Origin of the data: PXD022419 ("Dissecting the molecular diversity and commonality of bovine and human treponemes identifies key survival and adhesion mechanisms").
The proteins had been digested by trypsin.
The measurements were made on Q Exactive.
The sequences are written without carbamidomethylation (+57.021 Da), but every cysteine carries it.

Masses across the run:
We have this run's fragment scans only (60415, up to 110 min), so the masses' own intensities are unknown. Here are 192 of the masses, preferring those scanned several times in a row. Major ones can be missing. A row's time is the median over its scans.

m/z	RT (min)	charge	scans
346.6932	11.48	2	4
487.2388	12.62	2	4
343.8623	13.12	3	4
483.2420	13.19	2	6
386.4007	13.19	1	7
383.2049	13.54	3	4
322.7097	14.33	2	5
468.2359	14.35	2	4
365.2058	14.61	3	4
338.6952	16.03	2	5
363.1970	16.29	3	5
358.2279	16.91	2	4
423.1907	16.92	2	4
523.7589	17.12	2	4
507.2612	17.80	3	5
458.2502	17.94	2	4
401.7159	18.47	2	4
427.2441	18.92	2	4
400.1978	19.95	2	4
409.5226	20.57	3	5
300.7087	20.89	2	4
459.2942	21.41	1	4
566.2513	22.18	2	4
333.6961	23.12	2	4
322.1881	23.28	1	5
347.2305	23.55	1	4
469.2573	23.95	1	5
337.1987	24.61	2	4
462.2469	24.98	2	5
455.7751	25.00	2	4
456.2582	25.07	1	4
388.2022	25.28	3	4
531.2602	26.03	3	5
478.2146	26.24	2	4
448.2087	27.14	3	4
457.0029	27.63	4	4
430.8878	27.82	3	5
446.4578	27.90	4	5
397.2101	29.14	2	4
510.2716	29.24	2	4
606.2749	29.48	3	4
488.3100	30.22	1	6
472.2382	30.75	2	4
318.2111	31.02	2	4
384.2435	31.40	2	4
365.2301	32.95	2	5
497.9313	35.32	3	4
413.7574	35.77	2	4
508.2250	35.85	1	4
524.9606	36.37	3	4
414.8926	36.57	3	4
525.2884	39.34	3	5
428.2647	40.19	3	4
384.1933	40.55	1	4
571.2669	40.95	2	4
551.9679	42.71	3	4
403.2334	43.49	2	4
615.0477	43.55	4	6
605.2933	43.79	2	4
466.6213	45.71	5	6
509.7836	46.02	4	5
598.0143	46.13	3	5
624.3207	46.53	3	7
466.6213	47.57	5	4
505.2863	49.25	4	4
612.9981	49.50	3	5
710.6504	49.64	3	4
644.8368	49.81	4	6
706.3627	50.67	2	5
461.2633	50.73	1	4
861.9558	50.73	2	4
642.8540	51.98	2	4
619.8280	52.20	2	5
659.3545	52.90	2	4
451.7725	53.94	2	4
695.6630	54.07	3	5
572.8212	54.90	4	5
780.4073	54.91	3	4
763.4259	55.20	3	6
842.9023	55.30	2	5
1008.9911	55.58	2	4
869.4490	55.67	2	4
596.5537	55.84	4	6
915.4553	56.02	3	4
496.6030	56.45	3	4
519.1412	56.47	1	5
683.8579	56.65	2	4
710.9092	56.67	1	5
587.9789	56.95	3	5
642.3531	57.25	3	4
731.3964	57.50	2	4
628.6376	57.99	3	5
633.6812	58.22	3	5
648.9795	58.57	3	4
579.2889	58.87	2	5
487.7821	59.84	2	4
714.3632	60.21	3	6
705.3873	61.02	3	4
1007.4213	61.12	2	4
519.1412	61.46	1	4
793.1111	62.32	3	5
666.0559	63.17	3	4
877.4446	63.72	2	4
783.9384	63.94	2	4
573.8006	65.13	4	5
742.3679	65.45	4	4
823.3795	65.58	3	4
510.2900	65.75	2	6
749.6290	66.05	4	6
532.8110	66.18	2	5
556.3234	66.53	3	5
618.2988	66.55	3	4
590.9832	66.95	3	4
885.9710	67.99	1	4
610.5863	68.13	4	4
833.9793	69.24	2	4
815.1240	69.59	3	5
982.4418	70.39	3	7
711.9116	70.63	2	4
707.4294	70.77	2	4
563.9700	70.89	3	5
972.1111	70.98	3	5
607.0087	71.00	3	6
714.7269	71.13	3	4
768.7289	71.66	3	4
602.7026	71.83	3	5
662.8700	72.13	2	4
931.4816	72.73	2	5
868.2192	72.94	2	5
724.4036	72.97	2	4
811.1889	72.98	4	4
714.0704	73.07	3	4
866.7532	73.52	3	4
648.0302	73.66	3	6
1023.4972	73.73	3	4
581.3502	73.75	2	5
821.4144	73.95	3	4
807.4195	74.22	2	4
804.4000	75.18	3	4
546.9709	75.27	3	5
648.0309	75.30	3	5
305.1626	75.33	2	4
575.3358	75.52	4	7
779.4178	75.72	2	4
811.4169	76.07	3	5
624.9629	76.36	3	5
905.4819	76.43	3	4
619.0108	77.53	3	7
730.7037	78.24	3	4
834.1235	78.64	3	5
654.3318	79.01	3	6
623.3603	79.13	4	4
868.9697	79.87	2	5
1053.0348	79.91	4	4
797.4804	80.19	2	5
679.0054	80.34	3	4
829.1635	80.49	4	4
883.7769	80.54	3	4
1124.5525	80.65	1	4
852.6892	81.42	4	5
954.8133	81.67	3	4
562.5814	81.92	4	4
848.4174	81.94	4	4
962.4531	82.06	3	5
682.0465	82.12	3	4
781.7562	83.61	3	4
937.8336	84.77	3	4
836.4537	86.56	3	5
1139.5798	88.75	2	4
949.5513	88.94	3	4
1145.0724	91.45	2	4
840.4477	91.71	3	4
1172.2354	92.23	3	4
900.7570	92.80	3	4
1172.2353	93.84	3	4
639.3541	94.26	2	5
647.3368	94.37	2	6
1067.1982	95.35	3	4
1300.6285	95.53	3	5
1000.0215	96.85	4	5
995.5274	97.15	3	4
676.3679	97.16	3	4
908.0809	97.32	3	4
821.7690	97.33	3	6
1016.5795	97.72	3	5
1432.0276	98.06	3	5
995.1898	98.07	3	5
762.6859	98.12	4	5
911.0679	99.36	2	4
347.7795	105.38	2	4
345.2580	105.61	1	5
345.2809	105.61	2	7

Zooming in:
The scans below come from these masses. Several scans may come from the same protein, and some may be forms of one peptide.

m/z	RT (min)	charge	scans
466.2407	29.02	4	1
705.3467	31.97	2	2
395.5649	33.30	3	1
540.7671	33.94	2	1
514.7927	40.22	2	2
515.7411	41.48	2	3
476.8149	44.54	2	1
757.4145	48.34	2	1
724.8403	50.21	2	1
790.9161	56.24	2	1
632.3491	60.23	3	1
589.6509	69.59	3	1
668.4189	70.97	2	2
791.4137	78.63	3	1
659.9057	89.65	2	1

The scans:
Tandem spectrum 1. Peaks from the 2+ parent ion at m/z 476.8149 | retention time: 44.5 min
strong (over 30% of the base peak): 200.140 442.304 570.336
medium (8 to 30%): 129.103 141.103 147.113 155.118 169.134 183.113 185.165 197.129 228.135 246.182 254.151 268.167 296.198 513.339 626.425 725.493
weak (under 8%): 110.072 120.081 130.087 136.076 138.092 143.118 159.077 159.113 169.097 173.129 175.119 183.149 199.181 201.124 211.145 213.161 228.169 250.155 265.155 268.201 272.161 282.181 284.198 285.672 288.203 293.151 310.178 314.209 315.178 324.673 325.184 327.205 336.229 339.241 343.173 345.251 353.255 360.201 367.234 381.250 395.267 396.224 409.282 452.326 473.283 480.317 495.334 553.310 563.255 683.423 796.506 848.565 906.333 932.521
Interpretation: NIVLAPVVK, 0.99
Ions assigned: 147.11 (y1), 246.18 (y2), 345.25 (y3), 442.30 (y4), 513.34 (y5), 626.43 (y6), 725.49 (y7), 228.14 (b2), 327.21 (b3), 129.10 (y1-H2O), 130.09 (y1-NH3), 310.18 (b3-NH3), 200.14 (a2), 141.10 (int AP-CO), 169.10 (int AP), 169.13 (int PV-CO), 185.17 (int IV-CO), 197.13 (int PV), 213.16 (int IV), 268.17 (int APV), 282.18 (int LAP), 284.20 (int VLA), 296.20 (int PVV), 367.23 (int APVV), 381.25 (int VLAP)
Apparently also in the isolation window: ASLLPLNAR (2+, m/z 477.79): 159.08 (b2), 175.12 (y1), 272.16 (b3), 360.20 (y3), 473.28 (y4), 570.34 (y5), 683.42 (y6), 796.51 (y7)

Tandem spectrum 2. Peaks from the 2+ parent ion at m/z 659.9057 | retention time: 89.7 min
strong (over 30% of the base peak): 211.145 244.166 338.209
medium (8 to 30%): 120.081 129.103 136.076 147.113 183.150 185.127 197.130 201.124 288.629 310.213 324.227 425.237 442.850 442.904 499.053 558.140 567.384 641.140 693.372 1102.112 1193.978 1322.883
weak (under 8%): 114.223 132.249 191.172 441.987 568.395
Interpretation: [Gln->pyro-Glu]-QLLSDIVPLIPK, 0.90
Ions assigned: 147.11 (y1), 244.17 (y2), 567.38 (y5), 338.21 (b3), 425.24 (b4), 129.10 (y1-H2O), 197.13 (a2), 310.21 (a3), 183.15 (int PL-CO), 201.12 (int LS), 211.15 (int PL), 324.23 (int PLI)

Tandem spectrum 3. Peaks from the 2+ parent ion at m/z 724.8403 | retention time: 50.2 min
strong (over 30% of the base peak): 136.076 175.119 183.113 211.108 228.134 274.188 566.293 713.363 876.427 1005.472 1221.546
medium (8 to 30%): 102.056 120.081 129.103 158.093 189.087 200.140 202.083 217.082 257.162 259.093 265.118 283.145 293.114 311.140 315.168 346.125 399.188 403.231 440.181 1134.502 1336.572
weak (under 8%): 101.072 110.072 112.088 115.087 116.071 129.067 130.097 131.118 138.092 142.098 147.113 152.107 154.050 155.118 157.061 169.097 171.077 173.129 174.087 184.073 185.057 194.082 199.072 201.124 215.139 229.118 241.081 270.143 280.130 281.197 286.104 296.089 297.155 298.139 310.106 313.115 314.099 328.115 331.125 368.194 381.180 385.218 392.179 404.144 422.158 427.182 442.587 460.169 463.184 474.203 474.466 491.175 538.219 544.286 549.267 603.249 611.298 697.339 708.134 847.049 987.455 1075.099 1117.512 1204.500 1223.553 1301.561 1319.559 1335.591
Interpretation: LNSEEYFYEVR, 0.99
Ions assigned: 175.12 (y1), 274.19 (y2), 403.23 (y3), 566.29 (y4), 713.36 (y5), 876.43 (y6), 1005.47 (y7), 1221.55 (y9), 1335.59 (y10), 228.13 (b2), 315.17 (b3), 158.09 (y1-NH3), 257.16 (y2-NH3), 385.22 (y3-H2O), 549.27 (y4-NH3), 987.46 (y7-H2O), 211.11 (b2-NH3), 297.16 (b3-H2O), 298.14 (b3-NH3), 427.18 (b4-NH3), 200.14 (a2), 174.09 (int NS-CO), 184.07 (int NS-H2O), 189.09 (int SE-CO), 199.07 (int SE-H2O), 201.12 (int EV-CO), 202.08 (int NS), 217.08 (int SE), 229.12 (int EV), 241.08 (int EE-H2O), 259.09 (int EE), 265.12 (int EY-CO), 283.15 (int YF-CO), 293.11 (int EY), 311.14 (int YF), 313.12 (int NSE-H2O), 328.12 (int SEE-H2O), 331.13 (int NSE), 346.13 (int SEE), 392.18 (int YEV), 404.14 (int EEY-H2O), 422.16 (int EEY), 440.18 (int EYF), 460.17 (int NSEE), 474.20 (int YFY), 603.25 (int EYFY), 102.06 (imm E), 112.09 (imm R-NH3), 120.08 (imm F), 136.08 (imm Y)

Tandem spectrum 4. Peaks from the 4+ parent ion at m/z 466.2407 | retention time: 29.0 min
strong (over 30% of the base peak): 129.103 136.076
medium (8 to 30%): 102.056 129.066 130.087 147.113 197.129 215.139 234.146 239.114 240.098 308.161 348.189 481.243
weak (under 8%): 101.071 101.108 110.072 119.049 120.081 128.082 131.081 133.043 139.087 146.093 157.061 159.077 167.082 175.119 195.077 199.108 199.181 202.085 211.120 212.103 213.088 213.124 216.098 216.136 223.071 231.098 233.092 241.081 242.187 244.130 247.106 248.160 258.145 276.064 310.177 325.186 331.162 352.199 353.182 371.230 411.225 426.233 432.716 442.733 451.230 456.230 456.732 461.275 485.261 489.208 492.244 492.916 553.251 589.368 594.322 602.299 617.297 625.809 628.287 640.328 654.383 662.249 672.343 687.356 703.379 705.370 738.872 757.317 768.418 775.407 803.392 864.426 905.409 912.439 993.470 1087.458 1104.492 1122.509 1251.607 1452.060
Interpretation: QQIELKEECDKLNSK, 0.99
Ions assigned: 147.11 (y1), 234.15 (y2), 348.19 (y3), 461.28 (y4), 589.37 (y5), 197.13 (y5+++), 864.43 (y7), 432.72 (y7++), 993.47 (y8), 1122.51 (y9), 625.81 (y10++), 129.10 (y1-H2O), 130.09 (y1-NH3), 216.14 (y2-H2O), 331.16 (y3-NH3), 1104.49 (y9-H2O), 553.25 (y9-NH3++), 617.30 (y10-NH3++), 239.11 (b2-H2O), 240.10 (b2-NH3), 352.20 (b3-H2O), 353.18 (b3-NH3), 481.24 (b4-H2O), 594.32 (b5-H2O), 426.23 (b7-H2O++), 628.29 (b10-H2O++), 101.07 (a1), 371.23 (int ELK), 101.11 (imm K), 102.06 (imm E), 133.04 (imm C(cam))

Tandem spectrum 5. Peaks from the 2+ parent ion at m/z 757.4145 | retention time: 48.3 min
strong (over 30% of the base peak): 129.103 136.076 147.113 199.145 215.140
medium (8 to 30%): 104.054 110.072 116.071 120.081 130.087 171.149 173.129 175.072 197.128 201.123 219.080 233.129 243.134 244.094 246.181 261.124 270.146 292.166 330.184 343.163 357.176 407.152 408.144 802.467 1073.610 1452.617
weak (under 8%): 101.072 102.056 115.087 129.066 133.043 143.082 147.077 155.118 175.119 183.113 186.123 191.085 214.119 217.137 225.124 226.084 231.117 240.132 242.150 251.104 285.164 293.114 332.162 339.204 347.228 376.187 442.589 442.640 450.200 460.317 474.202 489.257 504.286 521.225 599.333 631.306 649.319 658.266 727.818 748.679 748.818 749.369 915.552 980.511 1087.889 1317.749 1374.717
Interpretation: ELYKDYEIITVK, 0.99
Ions assigned: 147.11 (y1), 246.18 (y2), 347.23 (y3), 460.32 (y4), 243.13 (b2), 649.32 (b5), 129.10 (y1-H2O), 130.09 (y1-NH3), 225.12 (b2-H2O), 631.31 (b5-H2O), 102.06 (a1), 215.14 (a2), 521.23 (int DYEI), 136.08 (imm Y)

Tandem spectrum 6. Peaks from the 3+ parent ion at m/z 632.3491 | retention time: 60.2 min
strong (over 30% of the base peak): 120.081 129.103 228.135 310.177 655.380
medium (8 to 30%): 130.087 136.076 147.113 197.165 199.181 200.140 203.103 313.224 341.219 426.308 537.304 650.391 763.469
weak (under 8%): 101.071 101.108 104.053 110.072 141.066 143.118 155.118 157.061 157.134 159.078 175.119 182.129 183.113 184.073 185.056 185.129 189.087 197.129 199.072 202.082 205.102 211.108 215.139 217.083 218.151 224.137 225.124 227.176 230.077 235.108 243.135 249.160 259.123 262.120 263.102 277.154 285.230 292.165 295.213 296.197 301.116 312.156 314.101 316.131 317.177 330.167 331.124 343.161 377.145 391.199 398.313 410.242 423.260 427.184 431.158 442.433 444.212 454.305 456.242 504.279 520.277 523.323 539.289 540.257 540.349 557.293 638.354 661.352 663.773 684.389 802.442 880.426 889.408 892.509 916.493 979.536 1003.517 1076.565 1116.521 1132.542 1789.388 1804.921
Interpretation: KAIINDFNSELINIYK, 0.99
Ions assigned: 147.11 (y1), 310.18 (y2), 423.26 (y3), 537.30 (y4), 650.39 (y5), 763.47 (y6), 892.51 (y7), 979.54 (y8), 200.14 (b2), 313.22 (b3), 426.31 (b4), 540.35 (b5), 655.38 (b6), 802.44 (b7), 916.49 (b8), 1003.52 (b9), 1132.54 (b10), 129.10 (y1-H2O), 130.09 (y1-NH3), 292.17 (y2-H2O), 520.28 (y4-NH3), 1076.57 (y9-NH3), 182.13 (b2-H2O), 183.11 (b2-NH3), 295.21 (b3-H2O), 296.20 (b3-NH3), 523.32 (b5-NH3), 638.35 (b6-NH3), 101.11 (a1), 285.23 (a3), 398.31 (a4), 157.13 (int AI-CO), 184.07 (int NS-H2O), 185.13 (int AI), 189.09 (int SE-CO), 199.07 (int SE-H2O), 199.18 (int II-CO), 202.08 (int NS), 215.14 (int EL-CO), 217.08 (int SE), 225.12 (int EL-H2O), 227.18 (int II), 228.14 (int IN), 230.08 (int ND), 235.11 (int DF-CO), 243.14 (int EL), 249.16 (int IY-CO), 262.12 (int FN), 263.10 (int DF), 277.15 (int IY), 312.16 (int SEL-H2O), 330.17 (int SEL), 331.12 (int NSE), 341.22 (int IIN), 343.16 (int IND), 377.15 (int NDF), 391.20 (int NIY), 444.21 (int NSEL), 454.31 (int LINI), 456.24 (int IIND), 504.28 (int INIY), 120.08 (imm F), 136.08 (imm Y)

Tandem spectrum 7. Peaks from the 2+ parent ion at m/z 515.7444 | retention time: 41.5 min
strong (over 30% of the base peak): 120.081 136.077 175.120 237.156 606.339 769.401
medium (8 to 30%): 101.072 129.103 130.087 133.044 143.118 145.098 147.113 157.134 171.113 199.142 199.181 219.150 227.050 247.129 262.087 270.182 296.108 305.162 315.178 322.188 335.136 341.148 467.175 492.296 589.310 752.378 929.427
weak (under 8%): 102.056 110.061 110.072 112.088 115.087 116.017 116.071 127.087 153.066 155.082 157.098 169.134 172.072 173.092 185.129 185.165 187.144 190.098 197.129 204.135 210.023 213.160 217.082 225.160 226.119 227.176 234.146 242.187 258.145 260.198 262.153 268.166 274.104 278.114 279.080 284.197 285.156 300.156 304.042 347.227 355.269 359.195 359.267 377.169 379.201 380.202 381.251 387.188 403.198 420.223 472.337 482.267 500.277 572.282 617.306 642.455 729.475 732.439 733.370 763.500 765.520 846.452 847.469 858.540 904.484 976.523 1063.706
Interpretation: TCYNGLFR, 0.99
Ions assigned: 175.12 (y1), 322.19 (y2), 492.30 (y4), 606.34 (y5), 769.40 (y6), 929.43 (y7), 262.09 (b2), 305.16 (y2-NH3), 589.31 (y5-NH3), 752.38 (y6-NH3), 285.16 (int NGL), 335.14 (int YNG), 112.09 (imm R-NH3), 120.08 (imm F), 133.04 (imm C(cam)), 136.08 (imm Y)

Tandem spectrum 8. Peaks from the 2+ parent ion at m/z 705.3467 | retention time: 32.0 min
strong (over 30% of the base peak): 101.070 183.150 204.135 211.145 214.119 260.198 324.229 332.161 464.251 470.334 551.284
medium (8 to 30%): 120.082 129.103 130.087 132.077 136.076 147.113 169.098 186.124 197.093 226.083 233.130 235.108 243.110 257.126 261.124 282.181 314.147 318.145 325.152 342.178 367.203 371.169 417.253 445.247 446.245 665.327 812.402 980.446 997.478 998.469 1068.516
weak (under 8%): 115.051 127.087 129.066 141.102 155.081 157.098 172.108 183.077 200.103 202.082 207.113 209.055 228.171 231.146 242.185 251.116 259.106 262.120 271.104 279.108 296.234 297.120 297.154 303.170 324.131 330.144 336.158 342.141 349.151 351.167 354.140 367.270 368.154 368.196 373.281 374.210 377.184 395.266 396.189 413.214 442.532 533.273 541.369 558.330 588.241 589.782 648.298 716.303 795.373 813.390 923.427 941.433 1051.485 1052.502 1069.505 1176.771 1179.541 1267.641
Interpretation: VNQAGQFNSPYGK, 0.99
Ions assigned: 147.11 (y1), 204.14 (y2), 367.20 (y3), 464.25 (y4), 551.28 (y5), 665.33 (y6), 812.40 (y7), 997.48 (y9), 1068.52 (y10), 214.12 (b2), 342.18 (b3), 413.21 (b4), 129.10 (y1-H2O), 130.09 (y1-NH3), 533.27 (y5-H2O), 648.30 (y6-NH3), 795.37 (y7-NH3), 923.43 (y8-NH3), 980.45 (y9-NH3), 1051.49 (y10-NH3), 1179.54 (y11-NH3), 589.78 (y11-H2O++), 197.09 (b2-NH3), 325.15 (b3-NH3), 396.19 (b4-NH3), 186.12 (a2), 257.13 (int QAG), 314.15 (int NQA), 318.15 (int PYG), 349.15 (int FNS), 371.17 (int NQAG), 101.07 (imm Q), 120.08 (imm F), 136.08 (imm Y)

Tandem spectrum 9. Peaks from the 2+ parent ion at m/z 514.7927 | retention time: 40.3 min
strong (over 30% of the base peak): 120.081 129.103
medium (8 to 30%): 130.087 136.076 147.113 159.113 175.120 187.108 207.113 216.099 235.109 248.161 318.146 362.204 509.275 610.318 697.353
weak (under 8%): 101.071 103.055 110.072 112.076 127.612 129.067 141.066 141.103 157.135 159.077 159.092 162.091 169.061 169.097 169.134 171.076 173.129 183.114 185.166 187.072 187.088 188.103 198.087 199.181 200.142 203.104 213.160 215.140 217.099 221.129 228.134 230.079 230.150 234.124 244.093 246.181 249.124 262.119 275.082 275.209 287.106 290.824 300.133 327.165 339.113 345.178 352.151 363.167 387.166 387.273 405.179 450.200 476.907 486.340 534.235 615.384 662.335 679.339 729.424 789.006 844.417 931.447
Interpretation: GEINEVLVR, 0.90
Ions assigned: 175.12 (y1), 387.27 (y3), 486.34 (y4), 615.38 (y5), 729.42 (y6), 187.07 (b2), 169.06 (b2-H2O), 159.08 (a2)
Apparently also in the isolation window: VSFSTFNTK (2+, m/z 515.77): 147.11 (y1), 187.11 (b2), 248.16 (y2), 362.20 (y3), 509.28 (y4), 610.32 (y5), 697.35 (y6), 844.42 (y7)

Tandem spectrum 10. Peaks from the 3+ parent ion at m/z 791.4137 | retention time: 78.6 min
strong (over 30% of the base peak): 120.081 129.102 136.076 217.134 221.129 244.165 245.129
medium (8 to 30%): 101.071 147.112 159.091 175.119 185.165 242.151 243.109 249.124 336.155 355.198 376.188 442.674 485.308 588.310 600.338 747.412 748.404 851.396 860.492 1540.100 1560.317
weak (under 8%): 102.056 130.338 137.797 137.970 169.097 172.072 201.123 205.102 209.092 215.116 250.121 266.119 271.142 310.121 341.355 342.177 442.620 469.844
Interpretation: TFSTYVEPFVGGGAVIFDIQPK, 0.90
Ions assigned: 147.11 (y1), 244.17 (y2), 485.31 (y4), 600.34 (y5), 747.41 (y6), 860.49 (y7), 249.12 (b2), 336.16 (b3), 129.10 (y1-H2O), 355.20 (y3-NH3), 221.13 (a2), 172.07 (int GGG), 217.13 (int PF-CO), 242.15 (int IQ), 243.11 (int GGGA), 245.13 (int PF), 271.14 (int VGGG), 376.19 (int IFD), 101.07 (imm Q), 102.06 (imm E), 120.08 (imm F), 136.08 (imm Y)

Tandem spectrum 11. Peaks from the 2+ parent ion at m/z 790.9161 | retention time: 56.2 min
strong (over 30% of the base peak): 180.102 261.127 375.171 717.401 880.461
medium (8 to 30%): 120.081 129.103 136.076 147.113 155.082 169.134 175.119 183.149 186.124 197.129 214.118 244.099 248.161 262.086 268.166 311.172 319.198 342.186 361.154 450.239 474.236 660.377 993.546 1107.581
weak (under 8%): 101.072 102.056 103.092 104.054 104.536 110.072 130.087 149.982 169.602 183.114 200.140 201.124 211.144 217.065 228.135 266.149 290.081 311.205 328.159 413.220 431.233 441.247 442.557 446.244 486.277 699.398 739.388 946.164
Interpretation: unknown

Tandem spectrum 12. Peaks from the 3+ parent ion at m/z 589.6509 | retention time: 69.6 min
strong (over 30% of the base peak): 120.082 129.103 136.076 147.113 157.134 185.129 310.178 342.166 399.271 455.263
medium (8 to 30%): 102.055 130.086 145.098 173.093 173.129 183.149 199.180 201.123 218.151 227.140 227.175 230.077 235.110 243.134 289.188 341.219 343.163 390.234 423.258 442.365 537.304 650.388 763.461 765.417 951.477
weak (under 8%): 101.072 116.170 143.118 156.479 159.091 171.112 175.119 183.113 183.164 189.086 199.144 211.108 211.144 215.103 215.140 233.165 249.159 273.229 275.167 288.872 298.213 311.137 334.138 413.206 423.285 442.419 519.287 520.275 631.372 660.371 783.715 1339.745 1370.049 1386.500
Relative to scan 6, the neutral mass is about 128.09 Da lighter. Shared peaks include that scan's y1, y2, y3, y4 and y5. Moved by the same mass: scan 6's b3 to 185.13 (b2 here), b4 to 298.21 (b3 here).
Interpretation: AIINDFNSELINIYK, 0.99
Ions assigned: 147.11 (y1), 310.18 (y2), 423.26 (y3), 537.30 (y4), 650.39 (y5), 185.13 (b2), 298.21 (b3), 129.10 (y1-H2O), 130.09 (y1-NH3), 520.28 (y4-NH3), 157.13 (a2), 199.18 (int II-CO), 215.14 (int EL-CO), 227.18 (int II), 230.08 (int ND), 243.13 (int EL), 341.22 (int IIN), 343.16 (int IND), 102.06 (imm E), 120.08 (imm F), 136.08 (imm Y)

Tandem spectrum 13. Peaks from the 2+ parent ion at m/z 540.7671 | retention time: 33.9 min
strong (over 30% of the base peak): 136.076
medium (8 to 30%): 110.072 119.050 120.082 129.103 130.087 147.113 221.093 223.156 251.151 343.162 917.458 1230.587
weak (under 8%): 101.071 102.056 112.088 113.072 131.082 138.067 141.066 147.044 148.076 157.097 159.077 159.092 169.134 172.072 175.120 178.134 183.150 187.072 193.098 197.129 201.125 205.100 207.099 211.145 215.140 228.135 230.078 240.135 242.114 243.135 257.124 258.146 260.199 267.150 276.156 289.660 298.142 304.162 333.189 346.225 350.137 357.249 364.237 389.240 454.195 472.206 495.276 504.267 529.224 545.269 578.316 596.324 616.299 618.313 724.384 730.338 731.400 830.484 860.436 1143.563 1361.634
Interpretation: YGEINDIEK, 0.99
Ions assigned: 147.11 (y1), 276.16 (y2), 389.24 (y3), 504.27 (y4), 618.31 (y5), 731.40 (y6), 860.44 (y7), 917.46 (y8), 221.09 (b2), 350.14 (b3), 129.10 (y1-H2O), 130.09 (y1-NH3), 258.15 (y2-H2O), 193.10 (a2), 159.08 (int GE-CO), 187.07 (int GE), 215.14 (int EI-CO), 228.14 (int IN), 230.08 (int ND), 243.14 (int EI), 343.16 (int IND), 472.21 (int EIND), 102.06 (imm E), 136.08 (imm Y)
Apparently also in the isolation window: HLLMTQPIK (2+, m/z 540.82): 251.15 (b2), 260.20 (y2), 357.25 (y3), 364.24 (b3), 495.28 (b4), 596.32 (b5), 724.38 (b6), 830.48 (y7)

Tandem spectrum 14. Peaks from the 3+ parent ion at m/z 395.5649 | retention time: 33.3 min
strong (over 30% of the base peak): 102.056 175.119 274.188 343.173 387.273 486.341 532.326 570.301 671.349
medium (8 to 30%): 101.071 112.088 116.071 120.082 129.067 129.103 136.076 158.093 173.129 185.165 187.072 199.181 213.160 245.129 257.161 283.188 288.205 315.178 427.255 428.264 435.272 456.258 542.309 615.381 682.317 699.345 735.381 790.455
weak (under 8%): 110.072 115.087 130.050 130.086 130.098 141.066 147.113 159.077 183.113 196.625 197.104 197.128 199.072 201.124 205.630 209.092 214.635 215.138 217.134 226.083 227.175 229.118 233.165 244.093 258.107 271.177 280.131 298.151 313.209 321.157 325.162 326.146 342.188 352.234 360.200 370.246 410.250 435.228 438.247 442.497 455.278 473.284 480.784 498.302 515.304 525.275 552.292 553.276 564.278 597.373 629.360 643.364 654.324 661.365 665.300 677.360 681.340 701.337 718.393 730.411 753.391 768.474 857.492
Against scan 9, the neutral mass is about 156.10 Da heavier. Recurring here: scan 9's y1, y3, y4 and y5. Moved by the same mass: scan 9's b2 to 343.17 (b3 here).
Interpretation: RGEINEVLVR, 0.99
Ions assigned: 175.12 (y1), 274.19 (y2), 387.27 (y3), 486.34 (y4), 615.38 (y5), 343.17 (b3), 456.26 (b4), 570.30 (b5), 699.35 (b6), 158.09 (y1-NH3), 257.16 (y2-NH3), 370.25 (y3-NH3), 597.37 (y5-H2O), 197.10 (b2-NH3), 325.16 (b3-H2O), 326.15 (b3-NH3), 438.25 (b4-H2O), 552.29 (b5-H2O), 553.28 (b5-NH3), 682.32 (b6-NH3), 315.18 (a3), 428.26 (a4), 542.31 (a5), 671.35 (a6), 159.08 (int GE-CO), 185.17 (int VL-CO), 187.07 (int GE), 201.12 (int EV-CO), 213.16 (int VL), 226.08 (int NE-H2O), 229.12 (int EV), 244.09 (int NE), 102.06 (imm E), 112.09 (imm R-NH3)
Apparently also in the isolation window: AGEPFIR (2+, m/z 395.22): 129.07 (b2), 258.11 (b3), 288.21 (y2), 435.27 (y3), 532.33 (y4), 661.37 (y5), 718.39 (y6)

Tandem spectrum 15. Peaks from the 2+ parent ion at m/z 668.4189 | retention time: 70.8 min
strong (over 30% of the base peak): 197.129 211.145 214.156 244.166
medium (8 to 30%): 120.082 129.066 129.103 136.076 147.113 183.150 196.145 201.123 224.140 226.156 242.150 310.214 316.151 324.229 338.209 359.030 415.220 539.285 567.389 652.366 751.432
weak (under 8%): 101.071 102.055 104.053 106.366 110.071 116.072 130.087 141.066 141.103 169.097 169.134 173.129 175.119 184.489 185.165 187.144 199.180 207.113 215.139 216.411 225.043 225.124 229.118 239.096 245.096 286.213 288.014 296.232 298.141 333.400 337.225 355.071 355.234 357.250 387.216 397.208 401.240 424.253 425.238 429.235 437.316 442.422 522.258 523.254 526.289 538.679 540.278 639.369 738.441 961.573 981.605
Against scan 2, the neutral mass is about 17.03 Da heavier. Shared peaks include scan 2's y1, y2 and y5. Moved by the same mass: scan 2's b3 to 355.23.
Interpretation: QLLSDIVPLIPK, 0.99
Ions assigned: 147.11 (y1), 244.17 (y2), 357.25 (y3), 567.39 (y5), 981.61 (y9), 242.15 (b2), 355.23 (b3), 129.10 (y1-H2O), 130.09 (y1-NH3), 226.16 (y2-H2O), 224.14 (b2-H2O), 225.12 (b2-NH3), 337.23 (b3-H2O), 338.21 (b3-NH3), 424.25 (b4-H2O), 425.24 (b4-NH3), 539.29 (b5-H2O), 652.37 (b6-H2O), 751.43 (b7-H2O), 961.57 (b9-H2O), 101.07 (a1), 214.16 (a2), 169.13 (int VP-CO), 173.13 (int LS-CO), 183.15 (int PL-CO), 197.13 (int VP), 201.12 (int LS), 211.15 (int PL), 229.12 (int DI), 298.14 (int LSD-H2O), 310.21 (int IVP), 316.15 (int LSD), 324.23 (int PLI), 415.22 (int SDIV), 429.24 (int LLSD)

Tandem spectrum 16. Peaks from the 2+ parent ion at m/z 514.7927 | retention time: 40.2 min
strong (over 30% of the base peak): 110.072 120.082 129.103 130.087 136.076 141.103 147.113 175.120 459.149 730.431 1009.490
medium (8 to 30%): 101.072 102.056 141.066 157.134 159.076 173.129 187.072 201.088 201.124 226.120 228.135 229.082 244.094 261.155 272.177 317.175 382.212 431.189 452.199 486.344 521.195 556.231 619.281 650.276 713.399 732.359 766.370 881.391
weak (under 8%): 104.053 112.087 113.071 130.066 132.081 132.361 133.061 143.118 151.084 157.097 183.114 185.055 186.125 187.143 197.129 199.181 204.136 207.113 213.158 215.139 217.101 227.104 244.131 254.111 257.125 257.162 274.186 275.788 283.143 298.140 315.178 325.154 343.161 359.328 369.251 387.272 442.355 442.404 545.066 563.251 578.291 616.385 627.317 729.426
Same precursor as scan 9 and at about the same time. The peaks in common include scan 9's b2, y1, y3, y4 and y6.
Interpretation: GEINEVLVR, 0.90
Ions assigned: 175.12 (y1), 274.19 (y2), 387.27 (y3), 486.34 (y4), 729.43 (y6), 187.07 (b2), 257.16 (y2-NH3), 159.08 (a2), 102.06 (imm E), 112.09 (imm R-NH3)

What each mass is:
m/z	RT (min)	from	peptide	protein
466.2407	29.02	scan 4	QQIELKEECDKLNSK	llaDCHIA
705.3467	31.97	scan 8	VNQAGQFNSPYGK	llaDCHIA
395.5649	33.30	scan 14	RGEINEVLVR	llaDCHIA
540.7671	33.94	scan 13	YGEINDIEK	llaDCHIA
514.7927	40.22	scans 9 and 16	GEINEVLVR	llaDCHIA
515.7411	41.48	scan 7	TCYNGLFR	llaDCHIA
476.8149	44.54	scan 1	NIVLAPVVK	llaDCHIA
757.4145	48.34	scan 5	ELYKDYEIITVK	llaDCHIA
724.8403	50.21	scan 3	LNSEEYFYEVR	llaDCHIA
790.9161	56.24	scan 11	not assigned	-
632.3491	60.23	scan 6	KAIINDFNSELINIYK	llaDCHIA
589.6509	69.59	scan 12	AIINDFNSELINIYK	llaDCHIA
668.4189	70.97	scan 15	QLLSDIVPLIPK	llaDCHIA
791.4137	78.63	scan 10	TFSTYVEPFVGGGAVIFDIQPK	llaDCHIA
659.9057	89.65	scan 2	[Gln->pyro-Glu]-QLLSDIVPLIPK	llaDCHIA

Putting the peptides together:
- Scans 1, 2, 3, 4, 5, 6, 7, 8, 9, 10, 12, 13, 14, 15 and 16: 13 peptides of Site-specific DNA-methyltransferase (adenine-specific) (llaDCHIA, A0A0B7GY21, Treponema phagedenis). These scans cover residues 9-17, 24-73, 92-102, 110-118, 128-148, 219-233, 249-260 and 272-281 of its 284 residues.